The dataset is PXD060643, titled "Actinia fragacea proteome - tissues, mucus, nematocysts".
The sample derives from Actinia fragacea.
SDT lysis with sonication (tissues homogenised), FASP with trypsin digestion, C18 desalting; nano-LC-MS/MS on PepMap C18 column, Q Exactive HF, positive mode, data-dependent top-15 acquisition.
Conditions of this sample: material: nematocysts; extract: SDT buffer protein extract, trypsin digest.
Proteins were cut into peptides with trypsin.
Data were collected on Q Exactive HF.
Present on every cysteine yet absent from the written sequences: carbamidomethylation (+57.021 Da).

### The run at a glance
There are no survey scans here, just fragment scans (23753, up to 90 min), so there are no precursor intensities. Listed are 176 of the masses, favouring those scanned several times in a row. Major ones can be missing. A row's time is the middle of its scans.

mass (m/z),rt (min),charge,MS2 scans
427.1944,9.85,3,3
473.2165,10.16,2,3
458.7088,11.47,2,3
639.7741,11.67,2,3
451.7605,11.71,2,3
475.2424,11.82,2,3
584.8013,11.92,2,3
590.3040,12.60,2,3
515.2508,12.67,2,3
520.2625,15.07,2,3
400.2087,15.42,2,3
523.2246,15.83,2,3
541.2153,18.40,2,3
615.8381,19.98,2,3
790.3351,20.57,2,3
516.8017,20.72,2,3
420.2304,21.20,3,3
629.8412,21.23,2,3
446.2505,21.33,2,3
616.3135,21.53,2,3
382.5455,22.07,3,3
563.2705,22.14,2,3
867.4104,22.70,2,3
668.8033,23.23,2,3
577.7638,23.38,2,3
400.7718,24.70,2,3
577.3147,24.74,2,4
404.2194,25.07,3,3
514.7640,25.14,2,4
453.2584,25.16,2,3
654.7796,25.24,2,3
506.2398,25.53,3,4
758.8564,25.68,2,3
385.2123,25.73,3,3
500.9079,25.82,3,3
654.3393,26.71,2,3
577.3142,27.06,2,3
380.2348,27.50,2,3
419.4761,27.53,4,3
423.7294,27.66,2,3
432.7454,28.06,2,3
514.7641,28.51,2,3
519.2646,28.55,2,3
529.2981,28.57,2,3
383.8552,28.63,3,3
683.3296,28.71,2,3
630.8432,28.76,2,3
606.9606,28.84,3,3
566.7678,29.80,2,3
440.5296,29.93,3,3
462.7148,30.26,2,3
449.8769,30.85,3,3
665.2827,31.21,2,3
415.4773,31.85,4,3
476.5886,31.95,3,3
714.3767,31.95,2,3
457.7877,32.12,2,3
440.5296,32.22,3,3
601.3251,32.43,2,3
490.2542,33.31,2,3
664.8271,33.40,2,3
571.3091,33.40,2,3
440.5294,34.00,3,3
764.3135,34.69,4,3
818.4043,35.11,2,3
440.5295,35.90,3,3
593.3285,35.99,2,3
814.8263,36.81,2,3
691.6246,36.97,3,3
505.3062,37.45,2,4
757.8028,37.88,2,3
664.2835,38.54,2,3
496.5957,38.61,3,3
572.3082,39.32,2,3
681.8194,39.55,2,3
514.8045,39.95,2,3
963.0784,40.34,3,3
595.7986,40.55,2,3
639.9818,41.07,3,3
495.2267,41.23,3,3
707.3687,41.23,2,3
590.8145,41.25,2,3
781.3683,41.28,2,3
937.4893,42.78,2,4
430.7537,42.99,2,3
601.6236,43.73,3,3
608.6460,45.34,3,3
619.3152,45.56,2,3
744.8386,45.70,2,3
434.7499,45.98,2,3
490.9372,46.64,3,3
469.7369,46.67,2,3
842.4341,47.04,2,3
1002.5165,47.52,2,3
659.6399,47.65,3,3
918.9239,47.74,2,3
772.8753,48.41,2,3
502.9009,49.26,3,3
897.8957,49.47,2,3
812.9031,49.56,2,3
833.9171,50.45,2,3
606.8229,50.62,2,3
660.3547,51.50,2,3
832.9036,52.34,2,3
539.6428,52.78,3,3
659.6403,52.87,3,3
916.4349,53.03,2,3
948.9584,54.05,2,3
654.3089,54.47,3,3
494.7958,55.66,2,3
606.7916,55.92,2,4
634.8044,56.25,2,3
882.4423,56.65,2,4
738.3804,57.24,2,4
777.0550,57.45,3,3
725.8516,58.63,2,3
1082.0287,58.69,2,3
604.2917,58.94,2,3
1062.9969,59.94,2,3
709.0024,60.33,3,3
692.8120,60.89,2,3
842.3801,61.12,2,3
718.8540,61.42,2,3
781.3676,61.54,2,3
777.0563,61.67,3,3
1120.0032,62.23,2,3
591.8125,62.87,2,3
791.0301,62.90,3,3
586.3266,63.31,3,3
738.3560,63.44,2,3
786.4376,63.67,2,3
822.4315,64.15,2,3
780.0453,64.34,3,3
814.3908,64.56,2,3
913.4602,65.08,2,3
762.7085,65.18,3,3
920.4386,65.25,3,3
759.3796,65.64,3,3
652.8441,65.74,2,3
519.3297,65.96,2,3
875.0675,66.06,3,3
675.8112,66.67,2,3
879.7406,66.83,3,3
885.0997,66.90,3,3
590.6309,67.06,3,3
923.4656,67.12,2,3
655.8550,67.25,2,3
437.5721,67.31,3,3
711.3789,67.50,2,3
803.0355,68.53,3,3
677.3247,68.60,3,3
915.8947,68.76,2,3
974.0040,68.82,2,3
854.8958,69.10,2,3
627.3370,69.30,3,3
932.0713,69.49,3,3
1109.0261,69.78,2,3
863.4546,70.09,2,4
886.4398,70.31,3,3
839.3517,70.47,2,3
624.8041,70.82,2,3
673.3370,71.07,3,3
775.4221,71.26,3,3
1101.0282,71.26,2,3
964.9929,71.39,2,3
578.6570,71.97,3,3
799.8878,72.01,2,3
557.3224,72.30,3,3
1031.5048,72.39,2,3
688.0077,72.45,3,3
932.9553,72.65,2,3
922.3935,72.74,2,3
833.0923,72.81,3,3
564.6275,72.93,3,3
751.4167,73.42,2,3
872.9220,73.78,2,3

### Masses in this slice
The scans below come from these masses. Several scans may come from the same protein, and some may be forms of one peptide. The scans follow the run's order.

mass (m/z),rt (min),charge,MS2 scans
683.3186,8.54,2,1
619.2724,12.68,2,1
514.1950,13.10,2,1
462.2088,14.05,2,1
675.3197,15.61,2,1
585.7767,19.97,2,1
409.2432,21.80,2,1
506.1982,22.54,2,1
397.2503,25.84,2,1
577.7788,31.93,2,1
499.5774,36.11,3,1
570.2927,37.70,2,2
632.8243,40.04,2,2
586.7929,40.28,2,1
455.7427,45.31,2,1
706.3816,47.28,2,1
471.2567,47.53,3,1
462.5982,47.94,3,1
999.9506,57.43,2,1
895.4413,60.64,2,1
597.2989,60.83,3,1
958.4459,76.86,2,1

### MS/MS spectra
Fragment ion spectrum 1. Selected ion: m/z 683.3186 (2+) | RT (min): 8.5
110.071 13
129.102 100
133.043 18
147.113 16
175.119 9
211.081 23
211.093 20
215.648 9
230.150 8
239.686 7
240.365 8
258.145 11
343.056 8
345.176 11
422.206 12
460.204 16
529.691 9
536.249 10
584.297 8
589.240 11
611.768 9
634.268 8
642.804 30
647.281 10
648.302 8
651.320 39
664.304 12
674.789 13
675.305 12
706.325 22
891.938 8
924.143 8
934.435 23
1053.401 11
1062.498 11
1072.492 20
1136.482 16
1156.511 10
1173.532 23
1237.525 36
Plausible peptides:
1. KTDDELQNM(ox)QK	0.99
Marked peaks: 129.102 y1-H2O | 651.320 p-CH4SO 2+ | 1237.525 y10 | 1173.532 y10-CH4SO | 1072.492 y9-CH4SO | 460.204 b4 | 1136.482 y9 | 147.113 y1 | 422.206 y3 | 664.304 y5 | 258.145 y2-NH3 | 589.240 b5 | 345.176 b3 | 647.281 y5-NH3 | 536.249 y4 | 230.150 b2

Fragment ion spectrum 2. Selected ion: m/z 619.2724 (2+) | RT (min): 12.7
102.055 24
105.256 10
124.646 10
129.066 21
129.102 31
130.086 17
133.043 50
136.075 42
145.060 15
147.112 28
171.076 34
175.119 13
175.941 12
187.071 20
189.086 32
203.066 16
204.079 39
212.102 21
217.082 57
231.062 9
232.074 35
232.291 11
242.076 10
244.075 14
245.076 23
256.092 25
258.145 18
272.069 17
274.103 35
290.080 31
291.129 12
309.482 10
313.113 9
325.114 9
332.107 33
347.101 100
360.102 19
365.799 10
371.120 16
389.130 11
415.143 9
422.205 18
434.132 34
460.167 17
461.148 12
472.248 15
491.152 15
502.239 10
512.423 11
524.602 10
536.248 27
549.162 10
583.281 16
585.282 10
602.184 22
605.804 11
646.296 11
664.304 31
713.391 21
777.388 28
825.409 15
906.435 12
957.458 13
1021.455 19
Compared with scan 1, the neutral mass is about 128.09 Da lighter. Recurring here: that scan's y1, y3, y4 and y5. Shifted by that mass: scan 1's b3 to 217.082 (b2 here), b4 to 332.107 (b3 here), b5 to 461.148 (b4 here).
Plausible peptides:
1. TDDELQNM(ox)QK	0.99
Marked peaks: 217.082 b2 | 332.107 b3 | 189.086 a2 | 129.102 y1-H2O | 664.304 y5 | 777.388 y6 | 147.112 y1 | 536.248 y4 | 102.055 immonium E | 713.391 y6-CH4SO | 360.102 int. DDE | 1021.455 y8 | 258.145 y2-NH3 | 422.205 y3 | 130.086 y1-NH3 | 472.248 y4-CH4SO | 957.458 y8-CH4SO | 461.148 b4 | 906.435 y7

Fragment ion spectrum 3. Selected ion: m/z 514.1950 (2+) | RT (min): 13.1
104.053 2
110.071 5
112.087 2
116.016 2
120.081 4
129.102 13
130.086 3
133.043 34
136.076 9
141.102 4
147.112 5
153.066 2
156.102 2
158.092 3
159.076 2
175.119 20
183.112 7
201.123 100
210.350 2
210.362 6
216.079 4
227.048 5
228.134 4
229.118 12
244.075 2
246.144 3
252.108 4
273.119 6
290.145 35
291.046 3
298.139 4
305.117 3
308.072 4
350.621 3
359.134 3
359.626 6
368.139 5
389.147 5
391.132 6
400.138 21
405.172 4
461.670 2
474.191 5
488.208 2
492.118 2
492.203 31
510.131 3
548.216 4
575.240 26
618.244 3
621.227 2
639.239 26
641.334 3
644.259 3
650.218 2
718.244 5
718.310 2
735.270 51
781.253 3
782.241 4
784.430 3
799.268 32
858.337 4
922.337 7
Plausible peptides:
1. DLCM(ox)SDDR	0.99
Marked peaks: 201.123 a2 | 735.270 y6-CH4SO | 290.145 y2 | 133.043 immonium C(cam) | 799.268 y6 | 492.203 y4 | 575.240 y5-CH4SO | 639.239 y5 | 400.138 y6 2+ | 175.119 y1 | 229.118 b2 | 391.132 y6-H2O 2+ | 273.119 y2-NH3 | 368.139 y6-CH4SO 2+ | 389.147 b3 | 474.191 y4-H2O | 782.241 y6-NH3 | 308.072 int. CM(ox) | 405.172 y3 | 781.253 y6-H2O | 510.131 int. CM(ox)SD | 158.092 y1-NH3 | 621.227 y5-H2O | 112.087 immonium R-NH3 | 104.053 immonium M

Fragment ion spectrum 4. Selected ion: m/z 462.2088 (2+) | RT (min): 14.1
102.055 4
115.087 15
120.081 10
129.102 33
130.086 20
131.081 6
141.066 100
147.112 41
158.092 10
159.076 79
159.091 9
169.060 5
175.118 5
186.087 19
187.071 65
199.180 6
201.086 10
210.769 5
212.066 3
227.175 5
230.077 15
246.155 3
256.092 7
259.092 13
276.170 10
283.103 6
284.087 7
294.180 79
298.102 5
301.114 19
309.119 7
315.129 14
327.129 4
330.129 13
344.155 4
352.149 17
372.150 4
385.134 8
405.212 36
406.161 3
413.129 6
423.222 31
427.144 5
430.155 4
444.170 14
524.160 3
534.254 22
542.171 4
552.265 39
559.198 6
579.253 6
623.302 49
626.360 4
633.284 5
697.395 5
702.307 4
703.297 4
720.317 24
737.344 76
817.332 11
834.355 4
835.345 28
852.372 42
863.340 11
Plausible peptides:
1. ADNAEEFK	0.99
Marked peaks: 294.180 y2 | 159.076 a2 | 737.344 y6 | 187.071 b2 | 623.302 y5 | 852.372 y7 | 147.112 y1 | 552.265 y4 | 405.212 y3-H2O | 129.102 y1-H2O | 423.222 y3 | 835.345 y7-NH3 | 720.317 y6-NH3 | 534.254 y4-H2O | 130.086 y1-NH3 | 301.114 b3 | 186.087 int. NA | 230.077 int. DN | 444.170 int. NAEE | 315.129 int. NAE | 330.129 int. AEE | 259.092 int. EE | 158.092 int. NA-CO | 120.081 immonium F | 276.170 y2-H2O | 201.086 int. AE | 284.087 b3-NH3 | 283.103 b3-H2O | 169.060 b2-H2O | 102.055 immonium E | 430.155 int. DNAE | 344.155 a4 | 372.150 b4 | 834.355 y7-H2O | 406.161 int. EEF

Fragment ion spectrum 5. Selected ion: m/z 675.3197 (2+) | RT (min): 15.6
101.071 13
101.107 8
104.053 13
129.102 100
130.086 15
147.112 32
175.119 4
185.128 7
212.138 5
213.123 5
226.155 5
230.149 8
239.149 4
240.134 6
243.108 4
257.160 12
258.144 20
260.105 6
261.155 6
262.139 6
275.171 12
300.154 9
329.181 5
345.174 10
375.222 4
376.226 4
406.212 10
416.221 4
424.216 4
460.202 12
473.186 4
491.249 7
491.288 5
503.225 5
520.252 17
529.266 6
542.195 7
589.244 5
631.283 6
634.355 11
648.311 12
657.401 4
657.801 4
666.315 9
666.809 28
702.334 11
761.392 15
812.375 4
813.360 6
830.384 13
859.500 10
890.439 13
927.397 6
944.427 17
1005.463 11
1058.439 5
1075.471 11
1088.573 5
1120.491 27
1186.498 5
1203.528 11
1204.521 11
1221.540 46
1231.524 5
Against scan 1, the neutral mass is about 16.00 Da lighter. Recurring here: scan 1's b2, b3, b4, b5 and y1. Shifted by that mass: scan 1's y3 to 406.212, y4 to 520.252, y5 to 648.311, y9 to 1120.491, y10 to 1221.540.
Plausible peptides:
1. KTDDELQNMQK	0.99
Marked peaks: 129.102 y1-H2O | 1221.540 y10 | 147.112 y1 | 666.809 p-NH3 2+ | 1120.491 y9 | 258.144 y2-NH3 | 520.252 y4 | 944.427 b8 | 761.392 y6 | 130.086 y1-NH3 | 890.439 y7 | 830.384 b7 | 101.071 immonium Q | 104.053 immonium M | 257.160 y2-H2O | 275.171 y2 | 460.202 b4 | 648.311 y5 | 702.334 b6 | 1005.463 y8 | 1204.521 y10-NH3 | 1075.471 b9 | 1203.528 b10 | 345.174 b3 | 406.212 y3 | 666.315 p-H2O 2+ | 101.107 a1 | 230.149 b2 | 260.105 int. MQ | 813.360 b7-NH3 | 631.283 y5-NH3 | 927.397 b8-NH3 | 1186.498 b10-NH3 | 212.138 b2-H2O | 589.244 b5 | 1058.439 b9-NH3 | 503.225 y4-NH3 | 213.123 b2-NH3 | 243.108 int. QN | 812.375 b7-H2O | 473.186 int. DDEL

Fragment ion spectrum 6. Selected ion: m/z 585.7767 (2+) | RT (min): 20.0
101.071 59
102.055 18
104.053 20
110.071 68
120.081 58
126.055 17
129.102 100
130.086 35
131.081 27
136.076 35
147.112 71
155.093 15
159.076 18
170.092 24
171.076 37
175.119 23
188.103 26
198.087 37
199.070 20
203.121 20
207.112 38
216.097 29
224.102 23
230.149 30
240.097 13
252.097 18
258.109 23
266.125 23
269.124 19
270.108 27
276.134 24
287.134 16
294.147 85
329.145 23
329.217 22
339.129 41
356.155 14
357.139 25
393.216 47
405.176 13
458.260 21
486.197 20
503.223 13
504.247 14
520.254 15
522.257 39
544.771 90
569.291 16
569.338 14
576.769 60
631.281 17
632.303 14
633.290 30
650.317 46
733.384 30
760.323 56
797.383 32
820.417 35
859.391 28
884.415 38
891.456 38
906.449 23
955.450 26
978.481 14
Plausible peptides:
1. QSASFQEVM(ox)K	0.99
Marked peaks: 129.102 y1-H2O | 294.147 y2 | 147.112 y1 | 576.769 p-H2O 2+ | 101.071 a1 | 120.081 immonium F | 760.323 b7-H2O | 393.216 y3 | 650.317 y5 | 522.257 y4 | 884.415 y7 | 891.456 y8-CH4SO | 198.087 b2-H2O | 130.086 y1-NH3 | 820.417 y7-CH4SO | 797.383 y6 | 733.384 y6-CH4SO | 633.290 y5-NH3 | 230.149 y2-CH4SO | 216.097 b2 | 859.391 b8-H2O | 131.081 int. SA-CO | 270.108 b3-NH3 | 188.103 a2 | 955.450 y8 | 357.139 b4-NH3 | 276.134 y2-H2O | 258.109 int. QE | 329.217 y3-CH4SO | 458.260 y4-CH4SO | 104.053 immonium M | 199.070 b2-NH3 | 269.124 b3-H2O | 102.055 immonium E | 159.076 int. SA | 631.281 b6-H2O | 287.134 b3 | 504.247 y4-H2O | 356.155 b4-H2O | 978.481 y9-CH4SO | 632.303 y5-H2O | 240.097 int. QE-H2O | 503.223 b5-H2O | 405.176 int. FQE

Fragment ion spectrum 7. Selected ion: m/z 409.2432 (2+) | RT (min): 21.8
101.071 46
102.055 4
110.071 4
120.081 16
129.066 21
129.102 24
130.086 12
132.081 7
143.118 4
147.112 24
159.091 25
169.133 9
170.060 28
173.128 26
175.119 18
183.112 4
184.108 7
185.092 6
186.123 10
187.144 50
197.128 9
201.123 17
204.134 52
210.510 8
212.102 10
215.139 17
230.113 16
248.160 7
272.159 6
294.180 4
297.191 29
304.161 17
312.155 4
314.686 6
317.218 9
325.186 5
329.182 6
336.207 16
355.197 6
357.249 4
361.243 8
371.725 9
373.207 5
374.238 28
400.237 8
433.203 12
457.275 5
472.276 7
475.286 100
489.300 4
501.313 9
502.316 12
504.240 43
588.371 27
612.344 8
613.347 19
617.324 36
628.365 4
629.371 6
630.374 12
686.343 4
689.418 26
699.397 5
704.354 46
Plausible peptides:
1. GATITGIGK	0.99
Marked peaks: 475.286 y5 | 204.134 y2 | 187.144 int. TI-CO | 101.071 a2 | 374.238 y4 | 588.371 y6 | 689.418 y7 | 129.102 y1-H2O | 147.112 y1 | 129.066 b2 | 215.139 int. TI | 230.113 b3 | 336.207 y7-H2O 2+ | 130.086 y1-NH3 | 186.123 y2-H2O | 212.102 b3-H2O | 197.128 int. TI-H2O | 317.218 y3 | 371.725 y8-H2O 2+ | 400.237 p-H2O 2+ | 272.159 int. ITG | 329.182 int. TGIG | 325.186 b4-H2O | 457.275 y5-H2O | 373.207 int. TITG

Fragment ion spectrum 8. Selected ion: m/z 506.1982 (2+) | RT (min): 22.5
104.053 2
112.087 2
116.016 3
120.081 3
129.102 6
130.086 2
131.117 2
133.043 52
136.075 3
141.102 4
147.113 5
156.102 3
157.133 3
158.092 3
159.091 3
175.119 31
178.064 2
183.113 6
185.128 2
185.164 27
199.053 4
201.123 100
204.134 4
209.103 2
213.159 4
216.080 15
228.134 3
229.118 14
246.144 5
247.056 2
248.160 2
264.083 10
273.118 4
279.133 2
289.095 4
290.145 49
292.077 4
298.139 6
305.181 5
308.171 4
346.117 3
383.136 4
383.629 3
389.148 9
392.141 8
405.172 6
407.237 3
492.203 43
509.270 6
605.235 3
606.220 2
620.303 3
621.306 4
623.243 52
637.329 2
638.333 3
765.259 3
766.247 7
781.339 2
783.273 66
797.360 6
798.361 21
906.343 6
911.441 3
Against scan 3, this peptide measures about 15.99 Da lighter. The peaks in common include that scan's b2, b3, y1, y2, y3 and y4. Moved by the same mass, divided by the ion's charge: that scan's y5 to 623.243, y6 to 783.273, y6 2+ to 392.141.
Plausible peptides:
1. DLCMSDDR	0.99
Marked peaks: 201.123 a2 | 783.273 y6 | 623.243 y5 | 133.043 immonium C(cam) | 290.145 y2 | 492.203 y4 | 175.119 y1 | 229.118 b2 | 264.083 int. CM-CO | 389.148 b3 | 392.141 y6 2+ | 766.247 y6-NH3 | 405.172 y3 | 383.136 y6-H2O 2+ | 292.077 int. CM | 273.118 y2-NH3 | 158.092 y1-NH3 | 765.259 y6-H2O | 605.235 y5-H2O | 383.629 y6-NH3 2+ | 104.053 immonium M | 112.087 immonium R-NH3 | 606.220 y5-NH3

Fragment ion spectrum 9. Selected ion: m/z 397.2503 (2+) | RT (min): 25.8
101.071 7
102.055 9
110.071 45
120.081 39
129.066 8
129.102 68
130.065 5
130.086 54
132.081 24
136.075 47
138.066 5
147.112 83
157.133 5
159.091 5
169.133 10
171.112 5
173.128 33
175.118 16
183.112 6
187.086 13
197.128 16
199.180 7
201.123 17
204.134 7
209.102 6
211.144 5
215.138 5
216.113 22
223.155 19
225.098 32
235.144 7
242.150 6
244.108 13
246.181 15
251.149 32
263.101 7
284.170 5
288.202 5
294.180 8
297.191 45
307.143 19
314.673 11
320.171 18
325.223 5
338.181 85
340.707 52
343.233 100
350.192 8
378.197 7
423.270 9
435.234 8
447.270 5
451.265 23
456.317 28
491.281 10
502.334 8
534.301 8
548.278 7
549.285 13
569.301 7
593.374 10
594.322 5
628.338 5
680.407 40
Plausible peptides:
1. ISHIPVK	0.99
Marked peaks: 343.233 y3 | 338.181 b3 | 147.112 y1 | 129.102 y1-H2O | 130.086 y1-NH3 | 340.707 y6 2+ | 297.191 y5 2+ | 110.071 immonium H | 680.407 y6 | 173.128 a2 | 225.098 int. SH | 251.149 int. HI | 456.317 y4 | 451.265 b4 | 223.155 int. HI-CO | 320.171 b3-H2O | 201.123 b2 | 197.128 int. PV | 246.181 y2 | 169.133 int. PV-CO | 593.374 y5 | 423.270 a4 | 435.234 int. SHIP | 183.112 b2-H2O | 211.144 int. IP | 325.223 y3-H2O | 447.270 int. HIPV

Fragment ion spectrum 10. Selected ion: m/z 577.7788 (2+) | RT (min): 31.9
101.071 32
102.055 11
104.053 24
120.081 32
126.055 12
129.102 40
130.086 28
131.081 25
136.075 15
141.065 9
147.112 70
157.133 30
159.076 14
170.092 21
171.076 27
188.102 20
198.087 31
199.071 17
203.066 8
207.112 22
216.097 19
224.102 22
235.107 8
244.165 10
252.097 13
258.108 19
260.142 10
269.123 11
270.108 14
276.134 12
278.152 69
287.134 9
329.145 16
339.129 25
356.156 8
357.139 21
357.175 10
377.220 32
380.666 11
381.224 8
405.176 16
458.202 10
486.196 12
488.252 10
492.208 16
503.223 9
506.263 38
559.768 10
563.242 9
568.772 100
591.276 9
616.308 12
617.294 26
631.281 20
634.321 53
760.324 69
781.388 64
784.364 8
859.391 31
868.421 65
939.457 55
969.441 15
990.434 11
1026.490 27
Relative to scan 6, the neutral mass is about 16.00 Da lighter. Shared peaks include scan 6's b2, b3 and y1. Shifted by that mass: that scan's y2 to 278.152, y3 to 377.220, y4 to 506.263, y5 to 634.321, y6 to 781.388.
Plausible peptides:
1. QSASFQEVMK	0.99
Marked peaks: 568.772 p-H2O 2+ | 147.112 y1 | 278.152 y2 | 760.324 b7-H2O | 868.421 y7 | 781.388 y6 | 939.457 y8 | 634.321 y5 | 129.102 y1-H2O | 506.263 y4 | 377.220 y3 | 120.081 immonium F | 101.071 a1 | 859.391 b8-H2O | 198.087 b2-H2O | 130.086 y1-NH3 | 1026.490 y9 | 617.294 y5-NH3 | 131.081 int. SA-CO | 104.053 immonium M | 207.112 int. SF-CO | 357.139 b4-NH3 | 631.281 b6-H2O | 188.102 a2 | 216.097 b2 | 258.108 int. QE | 199.071 b2-NH3 | 492.208 int. SFQE | 405.176 int. FQE | 270.108 b3-NH3 | 159.076 int. SA | 276.134 int. FQ | 616.308 y5-H2O | 990.434 b9-H2O | 269.123 b3-H2O | 102.055 immonium E | 357.175 int. QEV | 488.252 y4-H2O | 260.142 y2-H2O | 503.223 b5-H2O | 141.065 int. SA-H2O | 287.134 b3 | 235.107 int. SF | 356.156 b4-H2O

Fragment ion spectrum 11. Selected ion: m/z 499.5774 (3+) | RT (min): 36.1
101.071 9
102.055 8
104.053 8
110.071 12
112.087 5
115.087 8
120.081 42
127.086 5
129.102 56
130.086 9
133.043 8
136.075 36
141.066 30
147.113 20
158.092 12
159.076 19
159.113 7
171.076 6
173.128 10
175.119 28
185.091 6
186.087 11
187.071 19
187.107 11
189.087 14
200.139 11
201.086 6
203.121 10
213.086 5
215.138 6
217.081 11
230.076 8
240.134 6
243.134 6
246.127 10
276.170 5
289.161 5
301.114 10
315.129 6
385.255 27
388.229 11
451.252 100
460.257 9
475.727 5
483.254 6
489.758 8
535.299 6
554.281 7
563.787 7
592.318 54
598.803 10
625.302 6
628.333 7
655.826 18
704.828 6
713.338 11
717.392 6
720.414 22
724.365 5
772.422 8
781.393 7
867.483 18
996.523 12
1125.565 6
Relative to scan 4, the neutral mass is about 573.31 Da heavier. Recurring here: scan 4's b2 and b3. Shifted by that mass: scan 4's y1 to 720.414 (y6 here), y2 to 867.483 (y7 here), y3 to 996.523 (y8 here), y4 to 1125.565 (y9 here).
Plausible peptides:
1. ADNAEEFKGFVNR	0.99
Marked peaks: 592.318 y5 | 120.081 immonium F | 175.119 y1 | 720.414 y6 | 187.071 b2 | 159.076 a2 | 655.826 y11 2+ | 867.483 y7 | 996.523 y8 | 158.092 y1-NH3 | 713.338 y12 2+ | 388.229 y3 | 598.803 y10 2+ | 301.114 b3 | 489.758 y8-H2O 2+ | 102.055 immonium E | 554.281 y9-H2O 2+ | 704.828 y12-NH3 2+ | 1125.565 y9 | 535.299 y4 | 315.129 int. NAE | 289.161 y2 | 112.087 immonium R-NH3

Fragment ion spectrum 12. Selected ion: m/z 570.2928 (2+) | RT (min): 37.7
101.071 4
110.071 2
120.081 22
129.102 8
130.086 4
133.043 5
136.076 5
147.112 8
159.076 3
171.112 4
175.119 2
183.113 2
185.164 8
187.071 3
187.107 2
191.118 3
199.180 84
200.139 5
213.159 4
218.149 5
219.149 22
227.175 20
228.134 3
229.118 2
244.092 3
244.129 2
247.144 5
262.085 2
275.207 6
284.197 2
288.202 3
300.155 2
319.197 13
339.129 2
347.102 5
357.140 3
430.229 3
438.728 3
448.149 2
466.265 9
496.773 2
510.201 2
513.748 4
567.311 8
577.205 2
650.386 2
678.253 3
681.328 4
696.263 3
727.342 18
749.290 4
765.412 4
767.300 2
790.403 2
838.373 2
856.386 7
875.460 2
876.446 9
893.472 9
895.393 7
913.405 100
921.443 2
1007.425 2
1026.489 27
Plausible peptides:
1. ILGECTFTAK	0.99
Marked peaks: 913.405 y8 | 199.180 a2 | 1026.489 y9 | 120.081 immonium F | 227.175 b2 | 727.342 y6 | 319.197 y3 | 466.265 y4 | 129.102 y1-H2O | 147.112 y1 | 567.311 y5 | 895.393 y8-H2O | 856.386 y7 | 200.139 y2-H2O | 133.043 immonium C(cam) | 347.102 int. GEC | 218.149 y2 | 130.086 y1-NH3 | 513.748 y9 2+ | 171.112 int. LG | 159.076 int. GE-CO | 187.071 int. GE | 300.155 int. LGE | 448.149 int. GECT | 284.197 b3 | 262.085 int. CT | 510.201 int. CTFT | 838.373 y7-H2O

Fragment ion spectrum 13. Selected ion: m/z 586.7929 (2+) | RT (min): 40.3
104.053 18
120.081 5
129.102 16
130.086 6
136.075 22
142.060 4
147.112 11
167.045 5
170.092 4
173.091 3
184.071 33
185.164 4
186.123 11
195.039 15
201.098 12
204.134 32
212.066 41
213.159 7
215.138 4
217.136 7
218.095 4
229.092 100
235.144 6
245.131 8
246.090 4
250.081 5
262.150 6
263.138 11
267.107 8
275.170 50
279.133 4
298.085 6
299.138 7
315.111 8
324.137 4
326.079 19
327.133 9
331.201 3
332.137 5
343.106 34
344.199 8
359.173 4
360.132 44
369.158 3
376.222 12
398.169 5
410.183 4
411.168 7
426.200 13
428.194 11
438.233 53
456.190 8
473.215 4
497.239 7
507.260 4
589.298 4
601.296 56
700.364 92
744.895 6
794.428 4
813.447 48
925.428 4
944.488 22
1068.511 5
Plausible peptides:
1. NNMIVYYAGK	0.99
Marked peaks: 229.092 b2 | 700.364 y6 | 601.296 y5 | 438.233 y4 | 275.170 y3 | 813.447 y7 | 360.132 b3 | 212.066 b2-NH3 | 343.106 b3-NH3 | 204.134 y2 | 944.488 y8 | 136.075 immonium Y | 104.053 immonium M | 129.102 y1-H2O | 426.200 int. VYY | 201.098 a2 | 376.222 int. IVY | 147.112 y1 | 186.123 y2-H2O | 263.138 int. VY | 327.133 int. YY | 245.131 int. MI | 344.199 int. MIV | 456.190 b4-NH3 | 213.159 int. IV | 497.239 int. VYYA | 217.136 int. MI-CO | 299.138 int. YY-CO | 235.144 int. VY-CO | 130.086 y1-NH3 | 398.169 int. YYA | 332.137 a3 | 185.164 int. IV-CO | 507.260 int. MIVY | 246.090 int. NM | 359.173 int. NMI | 218.095 int. NM-CO | 473.215 b4

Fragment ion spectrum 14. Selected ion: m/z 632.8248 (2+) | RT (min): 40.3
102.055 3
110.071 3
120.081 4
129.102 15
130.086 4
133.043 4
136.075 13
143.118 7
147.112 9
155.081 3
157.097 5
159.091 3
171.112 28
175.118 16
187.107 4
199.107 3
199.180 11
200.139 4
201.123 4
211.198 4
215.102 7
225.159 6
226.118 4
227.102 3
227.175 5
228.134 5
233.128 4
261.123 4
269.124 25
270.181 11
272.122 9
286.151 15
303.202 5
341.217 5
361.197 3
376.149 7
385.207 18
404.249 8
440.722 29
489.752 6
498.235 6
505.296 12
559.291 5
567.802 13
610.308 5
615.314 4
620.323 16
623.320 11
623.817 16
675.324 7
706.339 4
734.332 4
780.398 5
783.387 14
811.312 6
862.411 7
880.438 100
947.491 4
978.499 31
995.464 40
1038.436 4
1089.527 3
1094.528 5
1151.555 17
Plausible peptides:
1. LGVDPYDTTGVK	0.99
Marked peaks: 880.438 y8 | 995.464 y9 | 440.722 y8 2+ | 171.112 b2 | 385.207 b4 | 1151.555 y11 | 623.817 p-H2O 2+ | 620.323 y6 | 129.102 y1-H2O | 783.387 y7 | 136.075 immonium Y | 505.296 y5 | 270.181 b3 | 272.122 int. GVD | 147.112 y1 | 404.249 y4 | 376.149 int. DPY | 143.118 a2 | 215.102 int. VD | 498.235 y9 2+ | 157.097 int. GV | 1094.528 y10 | 303.202 y3 | 130.086 y1-NH3 | 187.107 int. VD-CO | 233.128 int. PY-CO | 261.123 int. PY

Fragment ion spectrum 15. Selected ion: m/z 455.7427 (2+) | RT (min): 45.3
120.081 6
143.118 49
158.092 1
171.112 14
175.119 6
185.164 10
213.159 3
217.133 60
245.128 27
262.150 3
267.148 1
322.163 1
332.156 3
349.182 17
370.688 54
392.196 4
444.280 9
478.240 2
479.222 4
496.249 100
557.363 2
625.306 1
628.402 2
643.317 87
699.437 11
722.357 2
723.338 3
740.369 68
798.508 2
Plausible peptides:
1. AVPFFSSR	0.99
Marked peaks: 496.249 y4 | 643.317 y5 | 740.369 y6 | 217.133 int. PF-CO | 370.688 y6 2+ | 143.118 a2 | 245.128 int. PF | 349.182 y3 | 171.112 b2 | 175.119 y1 | 120.081 immonium F | 479.222 y4-NH3 | 392.196 int. PFF | 723.338 y6-NH3 | 332.156 y3-NH3 | 262.150 y2 | 722.357 y6-H2O | 478.240 y4-H2O | 158.092 y1-NH3 | 625.306 y5-H2O | 322.163 y5 2+

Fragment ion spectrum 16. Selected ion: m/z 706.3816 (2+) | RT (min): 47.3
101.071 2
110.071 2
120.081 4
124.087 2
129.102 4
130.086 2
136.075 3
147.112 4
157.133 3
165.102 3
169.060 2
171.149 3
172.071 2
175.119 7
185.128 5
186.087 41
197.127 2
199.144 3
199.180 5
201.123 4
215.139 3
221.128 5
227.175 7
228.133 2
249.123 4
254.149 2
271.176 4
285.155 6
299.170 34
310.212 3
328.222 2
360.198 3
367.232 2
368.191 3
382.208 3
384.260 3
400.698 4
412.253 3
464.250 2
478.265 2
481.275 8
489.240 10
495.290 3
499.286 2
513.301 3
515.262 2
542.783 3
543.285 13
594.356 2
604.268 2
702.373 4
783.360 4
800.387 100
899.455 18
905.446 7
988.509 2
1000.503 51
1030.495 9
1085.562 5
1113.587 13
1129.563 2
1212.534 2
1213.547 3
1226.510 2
Plausible peptides:
1. ANLITVPVDENAR	0.99
Marked peaks: 800.387 y7 | 1000.503 y9 | 186.087 b2 | 299.170 b3 | 899.455 y8 | 1113.587 y10 | 489.240 y4 | 175.119 y1 | 227.175 int. LI | 199.180 int. LI-CO | 271.176 a3 | 400.698 y7 2+ | 783.360 y7-NH3 | 201.123 int. TV | 360.198 y3 | 310.212 int. LIT-H2O | 215.139 int. IT | 495.290 b5-H2O | 412.253 b4 | 384.260 a4 | 513.301 b5 | 228.133 int. NL | 604.268 y5 | 197.127 int. VP | 594.356 b6-H2O | 169.060 b2-NH3 | 328.222 int. LIT

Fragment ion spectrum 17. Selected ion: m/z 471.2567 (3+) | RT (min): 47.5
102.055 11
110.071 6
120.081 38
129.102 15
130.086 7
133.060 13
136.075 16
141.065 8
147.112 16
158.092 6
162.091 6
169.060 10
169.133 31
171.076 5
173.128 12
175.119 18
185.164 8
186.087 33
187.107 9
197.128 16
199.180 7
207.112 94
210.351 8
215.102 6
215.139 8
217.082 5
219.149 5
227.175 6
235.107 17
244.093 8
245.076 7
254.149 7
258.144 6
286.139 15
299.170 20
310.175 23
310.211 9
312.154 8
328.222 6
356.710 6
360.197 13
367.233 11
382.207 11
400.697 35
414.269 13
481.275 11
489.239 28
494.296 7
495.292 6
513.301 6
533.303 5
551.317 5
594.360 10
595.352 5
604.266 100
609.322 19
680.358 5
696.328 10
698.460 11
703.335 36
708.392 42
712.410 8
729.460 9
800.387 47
Same neutral mass as scan 16, in a different charge state and at about the same time. Shared peaks include that scan's b3, b5, y1, y3, y4, y5, y7 and y7 2+.
Plausible peptides:
1. ANLITVPVDENAR	0.99
Marked peaks: 604.266 y5 | 800.387 y7 | 703.335 y6 | 400.697 y7 2+ | 186.087 b2 | 489.239 y4 | 299.170 b3 | 175.119 y1 | 360.197 y3 | 102.055 immonium E | 169.060 b2-NH3 | 594.360 b6-H2O | 310.211 int. LIT-H2O | 312.154 int. PVD | 328.222 int. LIT | 495.292 b5-H2O | 513.301 b5 | 158.092 a2

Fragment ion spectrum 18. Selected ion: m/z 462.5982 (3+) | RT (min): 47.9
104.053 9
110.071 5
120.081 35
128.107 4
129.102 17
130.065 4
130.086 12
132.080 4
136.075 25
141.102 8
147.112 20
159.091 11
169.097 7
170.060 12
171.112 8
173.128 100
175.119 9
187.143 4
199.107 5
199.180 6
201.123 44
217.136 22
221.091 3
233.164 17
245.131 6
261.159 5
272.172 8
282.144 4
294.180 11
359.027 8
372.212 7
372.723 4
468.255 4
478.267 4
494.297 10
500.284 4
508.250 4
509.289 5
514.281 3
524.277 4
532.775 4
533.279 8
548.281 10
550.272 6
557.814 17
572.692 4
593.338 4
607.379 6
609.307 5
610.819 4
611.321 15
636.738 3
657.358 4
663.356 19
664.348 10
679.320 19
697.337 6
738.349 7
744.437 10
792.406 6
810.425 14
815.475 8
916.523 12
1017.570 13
Plausible peptides:
1. SLAPTTAHISLFK	0.99
Marked peaks: 173.128 a2 | 201.123 b2 | 120.081 immonium F | 147.112 y1 | 557.814 y10 2+ | 233.164 int. LF-CO | 129.102 y1-H2O | 1017.570 y9 | 130.086 y1-NH3 | 916.523 y8 | 294.180 y2 | 744.437 y6 | 494.297 y4 | 815.475 y7 | 141.102 int. AP-CO | 171.112 int. PT-CO | 169.097 int. AP | 372.212 y10 3+ | 607.379 y5 | 199.107 int. PT | 509.289 y9 2+ | 110.071 immonium H | 261.159 int. LF | 593.338 y11 2+ | 508.250 int. PTTAH | 372.723 y6 2+ | 500.284 y9-H2O 2+

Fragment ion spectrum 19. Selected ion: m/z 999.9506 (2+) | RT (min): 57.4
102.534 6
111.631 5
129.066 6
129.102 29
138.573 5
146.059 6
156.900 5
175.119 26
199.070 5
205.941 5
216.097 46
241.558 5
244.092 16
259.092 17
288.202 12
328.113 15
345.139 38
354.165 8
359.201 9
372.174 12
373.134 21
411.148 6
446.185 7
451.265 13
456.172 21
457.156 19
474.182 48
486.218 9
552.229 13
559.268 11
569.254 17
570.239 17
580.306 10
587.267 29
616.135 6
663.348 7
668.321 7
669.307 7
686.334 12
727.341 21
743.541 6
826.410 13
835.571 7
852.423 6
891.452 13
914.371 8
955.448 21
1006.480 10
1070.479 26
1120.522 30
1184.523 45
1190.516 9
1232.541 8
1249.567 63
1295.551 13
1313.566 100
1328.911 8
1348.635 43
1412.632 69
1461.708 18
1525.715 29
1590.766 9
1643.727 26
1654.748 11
Plausible peptides:
1. TNEELVENDEVM(ox)EYLR	0.99
Marked peaks: 1313.566 y10 | 1412.632 y11 | 1249.567 y10-CH4SO | 474.182 b4 | 216.097 b2 | 1184.523 y9 | 1348.635 y11-CH4SO | 345.139 b3 | 1120.522 y9-CH4SO | 1525.715 y12 | 587.267 b5 | 1070.479 y8 | 175.119 y1 | 456.172 b4-H2O | 727.341 y5 | 373.134 int. NEE | 955.448 y7 | 457.156 b4-NH3 | 569.254 b5-H2O | 570.239 b5-NH3 | 259.092 int. EE | 244.092 int. NE | 328.113 b3-NH3 | 891.452 y7-CH4SO | 1295.551 y10-H2O | 451.265 y3 | 826.410 y6 | 372.174 int. EEL | 288.202 y2 | 686.334 b6 | 559.268 a5 | 1654.748 y13 | 1006.480 y8-CH4SO | 580.306 y4 | 1590.766 y13-CH4SO | 486.218 int. NEEL | 354.165 int. EEL-H2O | 668.321 b6-H2O | 446.185 a4 | 663.348 y5-CH4SO | 669.307 b6-NH3 | 199.070 b2-NH3

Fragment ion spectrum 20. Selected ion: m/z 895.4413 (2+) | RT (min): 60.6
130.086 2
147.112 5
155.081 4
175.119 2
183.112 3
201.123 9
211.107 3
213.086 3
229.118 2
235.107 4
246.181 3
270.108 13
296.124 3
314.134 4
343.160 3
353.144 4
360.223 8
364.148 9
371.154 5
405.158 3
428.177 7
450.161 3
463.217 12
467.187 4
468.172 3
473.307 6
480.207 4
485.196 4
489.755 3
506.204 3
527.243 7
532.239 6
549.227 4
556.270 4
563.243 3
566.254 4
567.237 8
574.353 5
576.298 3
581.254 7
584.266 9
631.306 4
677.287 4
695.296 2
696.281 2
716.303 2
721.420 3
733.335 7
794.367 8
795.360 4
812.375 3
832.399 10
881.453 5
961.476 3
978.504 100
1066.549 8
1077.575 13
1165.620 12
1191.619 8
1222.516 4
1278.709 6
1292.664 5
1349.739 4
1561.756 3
Plausible peptides:
1. EVGPDTNVPCFTLNVK	0.99
Marked peaks: 978.504 y8 | 1077.575 y9 | 270.108 int. GPD | 201.123 a2 | 1191.619 y10 | 360.223 y3 | 794.367 b8-H2O | 581.254 b6-H2O | 428.177 int. PDTN | 527.243 int. PDTNV | 733.335 int. PCFTLN | 473.307 y4 | 574.353 y5 | 1292.664 y11 | 881.453 y7 | 371.154 int. GPDT | 147.112 y1 | 155.081 int. GP | 480.207 b5-H2O | 314.134 int. PDT | 211.107 b2-H2O | 812.375 b8 | 296.124 int. PDT-H2O | 961.476 y8-NH3 | 506.204 int. PCFT | 721.420 y6 | 1561.756 y14 | 213.086 int. PD | 246.181 y2 | 489.755 y8 2+ | 405.158 int. PCF | 229.118 b2 | 696.281 b7-NH3 | 695.296 b7-H2O | 130.086 y1-NH3

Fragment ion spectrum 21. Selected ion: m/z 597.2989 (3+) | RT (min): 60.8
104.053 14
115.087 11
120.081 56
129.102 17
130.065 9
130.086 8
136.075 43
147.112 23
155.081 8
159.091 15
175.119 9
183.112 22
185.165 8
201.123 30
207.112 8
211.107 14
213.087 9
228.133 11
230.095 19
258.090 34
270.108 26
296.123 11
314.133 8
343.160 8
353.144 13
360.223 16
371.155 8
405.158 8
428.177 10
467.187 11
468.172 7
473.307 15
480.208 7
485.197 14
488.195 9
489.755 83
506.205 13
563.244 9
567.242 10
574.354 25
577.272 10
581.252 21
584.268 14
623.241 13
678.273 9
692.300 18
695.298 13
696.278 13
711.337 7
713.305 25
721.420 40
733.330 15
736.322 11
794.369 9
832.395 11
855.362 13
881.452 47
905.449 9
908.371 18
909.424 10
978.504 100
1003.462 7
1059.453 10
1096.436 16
Same neutral mass as scan 20, in a different charge state and at about the same time. Shared peaks include that scan's y1, y3, y4, y5, y6, y7, y8 and y8 2+.
Plausible peptides:
1. EVGPDTNVPCFTLNVK	0.99
Marked peaks: 978.504 y8 | 489.755 y8 2+ | 120.081 immonium F | 881.452 y7 | 721.420 y6 | 258.090 int. PC | 201.123 a2 | 270.108 int. GPD | 713.305 b7 | 574.354 y5 | 147.112 y1 | 581.252 b6-H2O | 230.095 int. PC-CO | 129.102 y1-H2O | 360.223 y3 | 733.330 int. PCFTLN | 473.307 y4 | 211.107 b2-H2O | 695.298 b7-H2O | 696.278 b7-NH3 | 506.205 int. PCFT | 296.123 int. PDT-H2O | 228.133 int. LN | 909.424 b9 | 428.177 int. PDTN | 794.369 b8-H2O | 213.087 int. PD | 371.155 int. GPDT | 130.086 y1-NH3 | 405.158 int. PCF | 314.133 int. PDT | 155.081 int. GP | 480.208 b5-H2O

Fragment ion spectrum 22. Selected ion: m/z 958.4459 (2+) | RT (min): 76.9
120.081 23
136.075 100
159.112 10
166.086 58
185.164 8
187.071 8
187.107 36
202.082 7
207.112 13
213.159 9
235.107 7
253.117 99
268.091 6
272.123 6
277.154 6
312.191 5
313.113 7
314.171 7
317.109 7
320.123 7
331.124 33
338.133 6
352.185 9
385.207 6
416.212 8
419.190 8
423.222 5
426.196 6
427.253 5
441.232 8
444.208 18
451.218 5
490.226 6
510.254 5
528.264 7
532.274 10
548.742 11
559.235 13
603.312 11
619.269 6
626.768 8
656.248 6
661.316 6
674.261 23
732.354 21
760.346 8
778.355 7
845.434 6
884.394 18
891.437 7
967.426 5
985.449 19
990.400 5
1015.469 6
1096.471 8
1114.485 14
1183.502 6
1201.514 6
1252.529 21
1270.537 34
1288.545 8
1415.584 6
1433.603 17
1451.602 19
Plausible peptides:
1. SGGEIDDPLTESSYIVSF	0.99
Marked peaks: 136.075 immonium Y | 253.117 y2 | 166.086 y1 | 187.107 int. VS | 1270.537 b13-H2O | 331.124 b4 | 674.261 b7 | 120.081 immonium F | 1451.602 b14 | 985.449 b10 | 444.208 b5 | 884.394 b9 | 1433.603 b14-H2O | 1114.485 b11 | 559.235 b6 | 159.112 int. VS-CO | 352.185 y3 | 213.159 int. IV | 1096.471 b11-H2O | 416.212 a5 | 1288.545 b13 | 441.232 int. PLTE | 187.071 int. GE | 185.164 int. IV-CO | 235.107 y2-H2O | 313.113 b4-H2O | 202.082 b3 | 528.264 int. PLTES | 320.123 int. SSY-H2O | 1183.502 b12-H2O | 277.154 int. YI | 656.248 b7-H2O | 1201.514 b12 | 426.196 b5-H2O | 338.133 int. SSY | 312.191 int. PLT | 451.218 int. SSYI | 967.426 b10-H2O

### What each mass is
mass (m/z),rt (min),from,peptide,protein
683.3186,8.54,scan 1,KTDDELQNM(ox)QK,Uncharacterized protein LOC116287358 isoform X1 (A0A6P8H366)
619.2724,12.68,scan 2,TDDELQNM(ox)QK,Uncharacterized protein LOC116287358 isoform X1 (A0A6P8H366)
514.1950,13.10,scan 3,DLCM(ox)SDDR,Uncharacterized protein LOC116287358 isoform X1 (A0A6P8H366)
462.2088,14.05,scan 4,ADNAEEFK,Uncharacterized protein LOC116287358 isoform X1 (A0A6P8H366)
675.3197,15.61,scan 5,KTDDELQNMQK,Uncharacterized protein LOC116287358 isoform X1 (A0A6P8H366)
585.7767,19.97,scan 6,QSASFQEVM(ox)K,Uncharacterized protein LOC116287358 isoform X1 (A0A6P8H366)
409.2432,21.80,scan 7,GATITGIGK,Uncharacterized protein LOC116287358 isoform X1 (A0A6P8H366)
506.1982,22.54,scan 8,DLCMSDDR,Uncharacterized protein LOC116287358 isoform X1 (A0A6P8H366)
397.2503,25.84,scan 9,ISHIPVK,Uncharacterized protein LOC116287358 isoform X1 (A0A6P8H366)
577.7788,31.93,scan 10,QSASFQEVMK,Uncharacterized protein LOC116287358 isoform X1 (A0A6P8H366)
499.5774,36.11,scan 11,ADNAEEFKGFVNR,Uncharacterized protein LOC116287358 isoform X1 (A0A6P8H366)
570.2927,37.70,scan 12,ILGECTFTAK,Uncharacterized protein LOC116287358 isoform X1 (A0A6P8H366)
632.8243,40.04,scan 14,LGVDPYDTTGVK,Uncharacterized protein LOC116287358 isoform X1 (A0A6P8H366)
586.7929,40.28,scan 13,NNMIVYYAGK,Uncharacterized protein LOC116287358 isoform X1 (A0A6P8H366)
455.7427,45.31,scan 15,AVPFFSSR,Uncharacterized protein LOC116287358 isoform X1 (A0A6P8H366)
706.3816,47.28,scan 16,ANLITVPVDENAR,Uncharacterized protein LOC116287358 isoform X1 (A0A6P8H366)
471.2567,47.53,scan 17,ANLITVPVDENAR,Uncharacterized protein LOC116287358 isoform X1 (A0A6P8H366)
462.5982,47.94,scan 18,SLAPTTAHISLFK,Uncharacterized protein LOC116287358 isoform X1 (A0A6P8H366)
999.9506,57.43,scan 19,TNEELVENDEVM(ox)EYLR,Uncharacterized protein LOC116287358 isoform X1 (A0A6P8H366)
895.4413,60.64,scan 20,EVGPDTNVPCFTLNVK,Uncharacterized protein LOC116287358 isoform X1 (A0A6P8H366)
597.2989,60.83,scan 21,EVGPDTNVPCFTLNVK,Uncharacterized protein LOC116287358 isoform X1 (A0A6P8H366)
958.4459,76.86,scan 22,SGGEIDDPLTESSYIVSF,Uncharacterized protein LOC116287358 isoform X1 (A0A6P8H366)

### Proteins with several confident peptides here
- Scans 1, 2, 3, 4, 5, 6, 7, 8, 9, 10, 11, 12, 13, 14, 15, 16, 17, 18, 19, 20, 21 and 22: 17 peptides of Uncharacterized protein LOC116287358 isoform X1 (LOC116287358, A0A6P8H366, Actinia tenebrosa). These scans cover residues 43-55, 81-101, 106-113, 292-326, 514-523, 568-599, 617-624, 655-666, 720-729, 852-858 and 897-914 of its 942 residues.